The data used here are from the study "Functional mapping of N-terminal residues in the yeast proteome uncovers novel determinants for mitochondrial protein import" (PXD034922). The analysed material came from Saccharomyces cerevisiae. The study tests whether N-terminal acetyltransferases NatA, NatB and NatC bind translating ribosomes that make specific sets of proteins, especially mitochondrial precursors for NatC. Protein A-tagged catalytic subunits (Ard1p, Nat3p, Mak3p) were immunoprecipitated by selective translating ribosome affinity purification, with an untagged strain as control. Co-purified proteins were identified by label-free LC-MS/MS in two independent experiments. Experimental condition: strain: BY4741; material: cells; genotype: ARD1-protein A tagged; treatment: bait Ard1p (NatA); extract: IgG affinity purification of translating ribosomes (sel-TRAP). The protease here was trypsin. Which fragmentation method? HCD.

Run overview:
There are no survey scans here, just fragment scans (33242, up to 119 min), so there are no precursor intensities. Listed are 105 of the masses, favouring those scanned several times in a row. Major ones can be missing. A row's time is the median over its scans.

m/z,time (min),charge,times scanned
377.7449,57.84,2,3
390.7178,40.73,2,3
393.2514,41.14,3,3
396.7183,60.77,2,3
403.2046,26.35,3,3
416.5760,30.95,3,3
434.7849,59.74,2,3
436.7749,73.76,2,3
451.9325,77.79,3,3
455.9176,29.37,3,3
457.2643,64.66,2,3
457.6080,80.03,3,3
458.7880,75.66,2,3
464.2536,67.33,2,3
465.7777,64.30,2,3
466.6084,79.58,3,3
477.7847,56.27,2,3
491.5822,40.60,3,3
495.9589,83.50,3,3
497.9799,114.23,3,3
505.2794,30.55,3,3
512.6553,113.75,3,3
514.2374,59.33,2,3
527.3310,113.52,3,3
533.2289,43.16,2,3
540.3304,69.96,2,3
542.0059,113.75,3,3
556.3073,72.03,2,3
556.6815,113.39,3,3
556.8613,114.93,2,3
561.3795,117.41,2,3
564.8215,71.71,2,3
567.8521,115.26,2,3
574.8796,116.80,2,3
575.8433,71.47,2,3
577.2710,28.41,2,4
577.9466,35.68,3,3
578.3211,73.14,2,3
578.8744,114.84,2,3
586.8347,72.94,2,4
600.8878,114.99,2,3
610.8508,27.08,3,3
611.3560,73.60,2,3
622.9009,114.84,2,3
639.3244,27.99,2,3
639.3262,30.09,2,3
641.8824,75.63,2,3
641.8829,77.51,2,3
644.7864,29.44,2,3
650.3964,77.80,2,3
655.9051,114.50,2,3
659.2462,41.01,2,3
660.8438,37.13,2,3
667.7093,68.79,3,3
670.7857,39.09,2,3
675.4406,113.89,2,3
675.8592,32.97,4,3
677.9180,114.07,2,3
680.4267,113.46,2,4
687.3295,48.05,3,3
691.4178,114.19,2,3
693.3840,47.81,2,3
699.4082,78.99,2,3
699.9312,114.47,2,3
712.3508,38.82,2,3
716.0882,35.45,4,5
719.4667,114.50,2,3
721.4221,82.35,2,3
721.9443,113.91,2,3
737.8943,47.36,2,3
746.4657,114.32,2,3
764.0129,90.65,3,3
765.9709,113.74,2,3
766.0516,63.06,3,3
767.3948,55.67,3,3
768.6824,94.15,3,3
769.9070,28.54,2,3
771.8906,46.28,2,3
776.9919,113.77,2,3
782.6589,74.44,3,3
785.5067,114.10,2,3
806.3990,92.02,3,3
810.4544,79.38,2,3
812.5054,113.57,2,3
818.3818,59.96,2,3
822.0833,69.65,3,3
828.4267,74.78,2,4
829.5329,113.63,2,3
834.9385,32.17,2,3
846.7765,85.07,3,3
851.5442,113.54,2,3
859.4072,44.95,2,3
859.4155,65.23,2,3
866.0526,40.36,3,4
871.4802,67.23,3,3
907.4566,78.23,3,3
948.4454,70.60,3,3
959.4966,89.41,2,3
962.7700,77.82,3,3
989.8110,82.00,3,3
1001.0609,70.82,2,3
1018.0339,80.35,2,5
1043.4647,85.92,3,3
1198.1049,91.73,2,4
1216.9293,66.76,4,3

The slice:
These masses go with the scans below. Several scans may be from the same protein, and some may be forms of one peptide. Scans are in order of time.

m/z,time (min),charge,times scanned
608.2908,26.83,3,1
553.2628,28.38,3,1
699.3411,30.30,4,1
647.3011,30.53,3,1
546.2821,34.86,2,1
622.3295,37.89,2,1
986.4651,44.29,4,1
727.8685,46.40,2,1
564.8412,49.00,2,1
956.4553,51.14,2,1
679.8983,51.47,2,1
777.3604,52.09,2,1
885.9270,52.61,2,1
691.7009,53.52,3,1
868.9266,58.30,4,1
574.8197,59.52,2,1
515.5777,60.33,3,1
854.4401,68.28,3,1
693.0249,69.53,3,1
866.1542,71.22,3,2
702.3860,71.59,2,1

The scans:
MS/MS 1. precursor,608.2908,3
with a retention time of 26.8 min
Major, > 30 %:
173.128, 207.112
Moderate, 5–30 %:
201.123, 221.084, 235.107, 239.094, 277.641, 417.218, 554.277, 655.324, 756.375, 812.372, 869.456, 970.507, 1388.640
Top hit: TVSFSDDTTLTTHQNR - secure
Peak assignments:
- a2, 173.128
- int SF-CO, 207.112
- y6, 756.375
- b2, 201.123
- y4, 554.277
- y8, 970.507
- y7, 869.456
- y3, 417.218
- y12, 1388.640
- y5, 655.324
- int SF, 235.107
- y4++, 277.641

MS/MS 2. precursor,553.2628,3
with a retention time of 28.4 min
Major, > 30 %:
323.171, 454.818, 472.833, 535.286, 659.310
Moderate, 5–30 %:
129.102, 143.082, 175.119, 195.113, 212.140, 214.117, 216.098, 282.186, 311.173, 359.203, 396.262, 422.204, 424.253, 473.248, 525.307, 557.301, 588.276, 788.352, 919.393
Top hit: IGNGHFIMEADNPSR - secure
Peak assignments:
- y6, 659.310
- y4, 473.248
- y3, 359.203
- y1, 175.119
- y8, 919.393
- y5, 588.276
- y7, 788.352

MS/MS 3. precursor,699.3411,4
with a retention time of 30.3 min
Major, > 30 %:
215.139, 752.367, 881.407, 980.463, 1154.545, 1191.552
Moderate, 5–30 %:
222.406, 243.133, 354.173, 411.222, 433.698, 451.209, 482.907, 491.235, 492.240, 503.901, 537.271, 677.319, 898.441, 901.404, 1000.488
Top hit: KEQQHSYVPQQHLPNPEDDITYK - probable
Peak assignments:
- y10, 1191.552
- y8, 980.463
- int IT, 215.139
- b8, 1000.488
- int PQQ, 354.173
- b8-NH3++, 492.240
- int PQQH, 491.235
- b11++, 677.319
- b7++, 451.209
- b7, 901.404
- y3, 411.222
- y7-NH3++, 433.698

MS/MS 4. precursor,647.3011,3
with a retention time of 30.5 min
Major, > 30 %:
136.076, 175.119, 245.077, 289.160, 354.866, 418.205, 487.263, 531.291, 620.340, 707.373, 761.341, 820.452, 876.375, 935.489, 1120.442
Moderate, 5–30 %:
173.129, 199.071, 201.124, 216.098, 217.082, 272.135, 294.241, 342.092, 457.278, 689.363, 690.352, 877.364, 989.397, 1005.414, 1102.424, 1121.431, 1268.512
Top hit: KLSQYSIDEDDDIENR - secure
Peak assignments:
- y3, 418.205
- y4, 531.291
- y2, 289.160
- y9, 1120.442
- y6, 761.341
- y7, 876.375
- b6, 707.373
- b8, 935.489
- immonium Y, 136.076
- y1, 175.119
- int DE, 245.077
- b5, 620.340
- b7, 820.452
- y8, 1005.414
- int LS-CO, 173.129
- int LS, 201.124
- b6-NH3, 690.352
- int DE-CO, 217.082
- y9-H2O, 1102.424
- y2-NH3, 272.135
- b6-H2O, 689.363
- int SQ, 216.098
- b4, 457.278

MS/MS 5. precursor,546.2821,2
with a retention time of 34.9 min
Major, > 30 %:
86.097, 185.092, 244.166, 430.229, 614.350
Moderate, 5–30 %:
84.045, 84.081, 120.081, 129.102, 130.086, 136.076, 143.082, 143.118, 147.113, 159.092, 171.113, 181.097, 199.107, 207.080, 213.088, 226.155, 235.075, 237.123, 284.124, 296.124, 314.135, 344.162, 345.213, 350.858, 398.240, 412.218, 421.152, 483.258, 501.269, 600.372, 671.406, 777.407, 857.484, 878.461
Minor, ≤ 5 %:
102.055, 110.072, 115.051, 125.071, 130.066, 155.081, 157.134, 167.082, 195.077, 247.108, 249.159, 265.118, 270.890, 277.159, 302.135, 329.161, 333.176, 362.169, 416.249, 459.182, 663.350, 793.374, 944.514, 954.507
Top hit: M(ox)SWAAIATPK - secure
Peak assignments:
- y2, 244.166
- immonium L/I, 86.097
- immonium W, 159.092
- y1-H2O, 129.102
- y7, 671.406
- immonium K-NH3, 84.081
- y1, 147.113
- a2, 207.080
- y8, 857.484
- y3, 345.213
- b3, 421.152
- b2, 235.075
- y4-H2O, 398.240
- y6, 600.372
- y1-NH3, 130.086
- y2-H2O, 226.155
- y9, 944.514
- y4, 416.249
- int WAA, 329.161

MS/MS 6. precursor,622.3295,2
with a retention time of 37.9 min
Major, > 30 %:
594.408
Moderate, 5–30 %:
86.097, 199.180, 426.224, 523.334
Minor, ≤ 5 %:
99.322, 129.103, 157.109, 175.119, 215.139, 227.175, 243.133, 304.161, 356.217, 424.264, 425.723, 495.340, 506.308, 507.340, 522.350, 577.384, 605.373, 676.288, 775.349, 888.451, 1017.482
Top hit: ILEIVEQDER - secure
Peak assignments:
- immonium L/I, 86.097
- a2, 199.180
- y8, 1017.482
- b2, 227.175
- y2, 304.161
- b3, 356.217
- y6, 775.349
- y1-H2O, 157.109
- y5, 676.288
- y1, 175.119

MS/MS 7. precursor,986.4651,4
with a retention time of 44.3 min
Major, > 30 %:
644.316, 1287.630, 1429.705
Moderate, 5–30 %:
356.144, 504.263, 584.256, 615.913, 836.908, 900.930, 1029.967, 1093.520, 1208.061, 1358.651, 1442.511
Top hit: KEQVKEEEQTAEELEQEQDNVAAPEEEVTVVEEK - uncertain
Peak assignments:
- y11, 1287.630
- y11++, 644.316
- b12, 1429.705
- b20++, 1208.061
- y4, 504.263
- b18++, 1093.520
- y12, 1358.651
- b15++, 900.930
- int PEEEV, 584.256
- int PEE, 356.144

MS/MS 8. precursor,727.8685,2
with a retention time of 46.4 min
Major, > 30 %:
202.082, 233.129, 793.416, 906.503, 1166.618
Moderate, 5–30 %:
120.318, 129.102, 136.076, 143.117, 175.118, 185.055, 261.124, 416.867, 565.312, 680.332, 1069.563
Top hit: NSSPYLLDVQYR - secure
Peak assignments:
- y9, 1166.618
- b2, 202.082
- y6, 793.416
- int PY-CO, 233.129
- y7, 906.503
- immonium Y, 136.076
- int PY, 261.124
- y8, 1069.563
- y5, 680.332
- y4, 565.312
- y1, 175.118
- b2-NH3, 185.055

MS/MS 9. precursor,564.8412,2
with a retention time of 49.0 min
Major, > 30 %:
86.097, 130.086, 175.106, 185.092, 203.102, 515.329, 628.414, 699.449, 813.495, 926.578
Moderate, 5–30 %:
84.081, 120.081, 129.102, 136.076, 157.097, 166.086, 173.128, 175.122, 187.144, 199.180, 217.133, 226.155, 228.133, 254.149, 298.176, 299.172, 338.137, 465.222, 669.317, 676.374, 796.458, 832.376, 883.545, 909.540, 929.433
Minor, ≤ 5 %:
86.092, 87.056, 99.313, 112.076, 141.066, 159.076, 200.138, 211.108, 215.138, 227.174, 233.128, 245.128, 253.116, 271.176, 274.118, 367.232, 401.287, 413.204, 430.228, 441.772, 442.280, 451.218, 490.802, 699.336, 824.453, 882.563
Top hit: TTLNAINLLR - secure
Peak assignments:
- immonium L/I, 86.097
- y7, 813.495
- y8, 926.578
- y6, 699.449
- y5, 628.414
- b2, 203.102
- b2-H2O, 185.092
- a2, 175.106
- y4, 515.329
- y1, 175.122
- b3-H2O, 298.176
- int TL-CO, 187.144
- int LN, 228.133
- int LNA, 299.172
- int LL-CO, 199.180
- y3, 401.287
- int TL, 215.138
- b4-NH3, 413.204
- immonium N, 87.056
- b8-NH3, 824.453
- b4, 430.228
- int LN-CO, 200.138
- y2-NH3, 271.176
- int LL, 227.174

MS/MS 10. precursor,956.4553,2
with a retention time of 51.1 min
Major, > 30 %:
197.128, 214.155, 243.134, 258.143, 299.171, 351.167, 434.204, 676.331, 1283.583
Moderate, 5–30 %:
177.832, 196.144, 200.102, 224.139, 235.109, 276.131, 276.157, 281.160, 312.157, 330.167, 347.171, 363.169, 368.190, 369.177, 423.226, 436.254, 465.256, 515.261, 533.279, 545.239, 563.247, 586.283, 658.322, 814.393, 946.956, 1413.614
Top hit: none found

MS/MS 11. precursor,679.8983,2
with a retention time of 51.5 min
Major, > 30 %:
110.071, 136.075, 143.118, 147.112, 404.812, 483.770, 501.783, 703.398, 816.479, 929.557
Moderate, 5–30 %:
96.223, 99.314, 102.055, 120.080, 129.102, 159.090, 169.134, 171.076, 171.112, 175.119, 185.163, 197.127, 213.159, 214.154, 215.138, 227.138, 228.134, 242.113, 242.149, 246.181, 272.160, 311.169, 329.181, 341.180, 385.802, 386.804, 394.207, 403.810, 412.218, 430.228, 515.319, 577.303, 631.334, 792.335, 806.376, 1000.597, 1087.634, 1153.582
Top hit: GLTSALIESQLVK - secure
Peak assignments:
- y7, 816.479
- y8, 929.557
- a2, 143.118
- y1, 147.112
- y6, 703.398
- b2, 171.112
- y1-H2O, 129.102
- b5-H2O, 412.218
- y10, 1087.634
- y9, 1000.597
- y2, 246.181
- int SQL-H2O, 311.169
- b5, 430.228
- b3, 272.160
- b4-H2O, 341.180
- int SQL, 329.181
- immonium E, 102.055

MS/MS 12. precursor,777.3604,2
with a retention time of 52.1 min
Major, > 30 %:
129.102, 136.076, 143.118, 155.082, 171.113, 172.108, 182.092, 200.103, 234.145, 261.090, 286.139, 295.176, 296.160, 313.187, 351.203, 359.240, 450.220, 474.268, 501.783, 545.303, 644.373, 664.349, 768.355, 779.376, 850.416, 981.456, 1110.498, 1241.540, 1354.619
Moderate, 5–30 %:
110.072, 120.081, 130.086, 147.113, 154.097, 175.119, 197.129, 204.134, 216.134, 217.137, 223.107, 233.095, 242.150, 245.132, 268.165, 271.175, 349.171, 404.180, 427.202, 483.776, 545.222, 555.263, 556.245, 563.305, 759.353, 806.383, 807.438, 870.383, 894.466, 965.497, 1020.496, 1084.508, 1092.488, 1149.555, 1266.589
Top hit: QALMEMADTLTDSK - secure
Peak assignments:
- b3, 313.187
- b2, 200.103
- y9, 981.456
- y8, 850.416
- y11, 1241.540
- y10, 1110.498
- y2, 234.145
- b3-NH3, 296.160
- a2, 172.108
- parent-H2O++, 768.355
- b2-H2O, 182.092
- y12, 1354.619
- y4, 450.220
- y6, 664.349
- y7, 779.376
- int ME, 261.090
- b3-H2O, 295.176
- y1-H2O, 129.102
- y3, 349.171
- y10-H2O, 1092.488
- b4-NH3, 427.202
- y5, 563.305
- b5-NH3, 556.245
- y1, 147.113
- int LM-CO, 217.137
- int ME-CO, 233.095
- b5-H2O, 555.263
- int LM, 245.132
- y1-NH3, 130.086
- y2-H2O, 216.134

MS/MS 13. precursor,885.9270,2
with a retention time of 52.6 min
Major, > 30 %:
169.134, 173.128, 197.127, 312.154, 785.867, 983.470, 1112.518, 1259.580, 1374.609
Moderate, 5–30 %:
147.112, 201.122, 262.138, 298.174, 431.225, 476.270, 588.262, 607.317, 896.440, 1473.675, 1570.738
Top hit: SLPVDFESSTTMTIDK - secure
Peak assignments:
- int PV-CO, 169.134
- int PVD, 312.154
- y12, 1374.609
- int PV, 197.127
- y9, 983.470
- y14++, 785.867
- y11, 1259.580
- a2, 173.128
- y10, 1112.518
- y4, 476.270
- y13, 1473.675
- y14, 1570.738
- y2, 262.138
- int PVDFE, 588.262
- y5, 607.317
- y8, 896.440
- y1, 147.112
- b3, 298.174
- b2, 201.122

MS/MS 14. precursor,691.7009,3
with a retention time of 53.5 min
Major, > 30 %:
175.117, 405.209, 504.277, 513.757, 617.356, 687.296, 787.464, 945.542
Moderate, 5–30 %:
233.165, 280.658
Top hit: HTVMMSLGTGIGTGLLVGNSK - probable
Peak assignments:
- y10, 945.542
- y4, 405.209
- y5, 504.277
- y6, 617.356
- b6, 687.296
- y8, 787.464

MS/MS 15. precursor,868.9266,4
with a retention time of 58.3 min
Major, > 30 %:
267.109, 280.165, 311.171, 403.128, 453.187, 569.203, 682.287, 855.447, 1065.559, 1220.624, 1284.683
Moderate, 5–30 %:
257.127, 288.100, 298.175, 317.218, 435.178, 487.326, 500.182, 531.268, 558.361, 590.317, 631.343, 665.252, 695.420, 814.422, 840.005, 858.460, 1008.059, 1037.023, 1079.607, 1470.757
Top hit: (ac)-MNDPSLLGYPNVGPQQQQQQQQQQHAGLLGK - probable
Peak assignments:
- y19++, 1065.559
- y22++, 1220.624
- b3, 403.128
- b5-H2O, 569.203
- int PSL-H2O, 280.165
- b6-H2O, 682.287
- int PNV, 311.171
- int PSLLGY, 631.343
- y5, 487.326
- y6, 558.361
- y7, 695.420
- y3, 317.218
- y10, 1079.607
- y18++, 1037.023
- b4, 500.182
- b2, 288.100
- int PSL, 298.175

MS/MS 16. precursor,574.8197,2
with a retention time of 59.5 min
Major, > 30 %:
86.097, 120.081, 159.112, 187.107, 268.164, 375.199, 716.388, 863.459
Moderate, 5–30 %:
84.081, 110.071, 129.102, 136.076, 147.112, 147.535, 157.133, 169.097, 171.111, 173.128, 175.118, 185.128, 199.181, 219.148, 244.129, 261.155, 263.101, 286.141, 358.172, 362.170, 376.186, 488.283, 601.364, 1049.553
Top hit: VSVFDLINNK - secure
Peak assignments:
- immonium L/I, 86.097
- a2, 159.112
- y7, 863.459
- y3, 375.199
- b2, 187.107
- immonium F, 120.081
- b3-H2O, 268.164
- y6, 716.388
- y4, 488.283
- y5, 601.364
- y1-H2O, 129.102
- y2, 261.155
- y9, 1049.553
- b2-H2O, 169.097
- int VFD, 362.170
- int FD, 263.101
- int FDL, 376.186
- y3-NH3, 358.172
- y2-NH3, 244.129
- y1, 147.112
- immonium K-NH3, 84.081

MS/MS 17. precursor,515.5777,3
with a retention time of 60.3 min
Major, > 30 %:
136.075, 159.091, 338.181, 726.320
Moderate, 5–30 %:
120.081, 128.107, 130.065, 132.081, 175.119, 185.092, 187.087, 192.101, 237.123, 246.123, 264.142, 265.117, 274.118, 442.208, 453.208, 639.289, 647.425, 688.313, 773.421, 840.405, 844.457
Top hit: YTPSWALSWDYR - secure
Peak assignments:
- y2, 338.181
- y5, 726.320
- immonium Y, 136.075
- immonium W, 159.091
- y1, 175.119
- a2, 237.123
- y3, 453.208
- y4, 639.289
- b6-H2O, 688.313
- int SW, 274.118
- int SW-CO, 246.123
- b2, 265.117
- int PSWA, 442.208
- int PS, 185.092

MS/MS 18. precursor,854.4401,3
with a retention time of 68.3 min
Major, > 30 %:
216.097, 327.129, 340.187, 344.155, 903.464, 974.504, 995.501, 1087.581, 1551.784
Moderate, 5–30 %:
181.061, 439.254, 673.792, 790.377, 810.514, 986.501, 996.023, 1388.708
Top hit: SQQVEPIEVYSDVLALSMRPDGK - probable
Peak assignments:
- b3, 344.155
- b2, 216.097
- y14, 1551.784
- y18++, 995.501
- int EPI, 340.187
- y9, 974.504
- y10, 1087.581
- b3-NH3, 327.129
- y8, 903.464
- y13, 1388.708
- y18-H2O++, 986.501
- int VEPI, 439.254
- y7, 790.377

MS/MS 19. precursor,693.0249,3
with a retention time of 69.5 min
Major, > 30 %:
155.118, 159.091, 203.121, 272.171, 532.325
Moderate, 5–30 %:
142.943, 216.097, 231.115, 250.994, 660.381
Top hit: VMSLWQLETNSQQFLPR - probable
Peak assignments:
- y2, 272.171
- a2, 203.121
- y4, 532.325
- immonium W, 159.091
- int TN, 216.097
- y5, 660.381
- b2, 231.115

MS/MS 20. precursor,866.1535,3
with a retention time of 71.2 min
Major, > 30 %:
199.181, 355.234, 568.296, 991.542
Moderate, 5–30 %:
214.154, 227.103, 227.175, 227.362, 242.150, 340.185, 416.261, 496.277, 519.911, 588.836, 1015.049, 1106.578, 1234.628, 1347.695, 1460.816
Top hit: LIQLTPELLDIIQDPVQNHQLR - probable
Peak assignments:
- y8, 991.542
- b3, 355.234
- a2, 199.181
- int PELLD, 568.296
- int IQ, 242.150
- y9, 1106.578
- y10, 1234.628
- int PEL, 340.185
- int PE, 227.103
- y8++, 496.277
- y3, 416.261
- b2, 227.175
- int IQ-CO, 214.154

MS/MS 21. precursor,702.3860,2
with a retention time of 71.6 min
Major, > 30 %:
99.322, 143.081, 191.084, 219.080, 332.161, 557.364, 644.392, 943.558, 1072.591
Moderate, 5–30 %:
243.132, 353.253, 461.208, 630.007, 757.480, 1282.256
Top hit: SMLEWLSPSLLK - secure
Peak assignments:
- b2, 219.080
- y6, 644.392
- a2, 191.084
- y5, 557.364
- y8, 943.558
- y9, 1072.591
- b3, 332.161
- y7, 757.480
- b4, 461.208
- int LE, 243.132

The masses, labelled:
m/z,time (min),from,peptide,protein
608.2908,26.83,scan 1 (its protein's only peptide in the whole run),TVSFSDDTTLTTHQNR,GPI11 (rests on one peptide)
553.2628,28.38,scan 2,IGNGHFIMEADNPSR,NOC3
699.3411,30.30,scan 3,KEQQHSYVPQQHLPNPEDDITYK,DEF1
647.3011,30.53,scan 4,KLSQYSIDEDDDIENR,CCR4
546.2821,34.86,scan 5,M(ox)SWAAIATPK,DEF1
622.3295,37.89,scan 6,ILEIVEQDER,CFT2
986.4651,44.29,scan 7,KEQVKEEEQTAEELEQEQDNVAAPEEEVTVVEEK (uncertain),"DEF1, if the peptide is right"
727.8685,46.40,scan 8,NSSPYLLDVQYR,SEN1
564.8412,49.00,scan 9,TTLNAINLLR,NAN1
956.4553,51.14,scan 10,no label,-
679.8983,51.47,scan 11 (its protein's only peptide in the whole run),GLTSALIESQLVK,SHG1 (rests on one peptide)
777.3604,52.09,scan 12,QALMEMADTLTDSK,CCR4
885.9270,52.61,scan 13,SLPVDFESSTTMTIDK,RPA34
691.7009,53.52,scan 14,HTVMMSLGTGIGTGLLVGNSK,GNP1
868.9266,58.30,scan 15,(ac)-MNDPSLLGYPNVGPQQQQQQQQQQHAGLLGK,CCR4
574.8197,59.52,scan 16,VSVFDLINNK,PWP2
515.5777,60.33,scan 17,YTPSWALSWDYR,CCR4
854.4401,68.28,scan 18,SQQVEPIEVYSDVLALSMRPDGK,PWP2
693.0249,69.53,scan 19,VMSLWQLETNSQQFLPR,NAN1
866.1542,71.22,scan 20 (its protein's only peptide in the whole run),LIQLTPELLDIIQDPVQNHQLR,DCC1 (rests on one peptide)
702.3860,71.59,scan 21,SMLEWLSPSLLK,CFT2

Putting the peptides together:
- Scans 3 and 5: 2 peptides of RNA polymerase II degradation factor 1 (DEF1, P35732). These scans cover residues 81-103 and 242-251 of its 738 residues. Scan 7 may belong here too.
- Scans 4, 12, 15 and 17: 4 peptides of CCR4-Not complex 3'-5'-exoribonuclease subunit Ccr4 (CCR4, P31384). These scans cover residues 1-31, 245-258, 307-322 and 525-536 of its 837 residues.
- Scans 6 and 21: 2 peptides of Cleavage factor two protein 2 (CFT2, Q12102). These scans cover residues 295-306 and 380-389 of its 859 residues.
- Scans 9 and 19: 2 peptides of NET1-associated nuclear protein 1 (NAN1, Q02931). These scans cover residues 320-336 and 676-685 of its 896 residues.
- Scans 16 and 18: 2 peptides of Periodic tryptophan protein 2 (PWP2, P25635). These scans cover residues 37-46 and 506-528 of its 923 residues.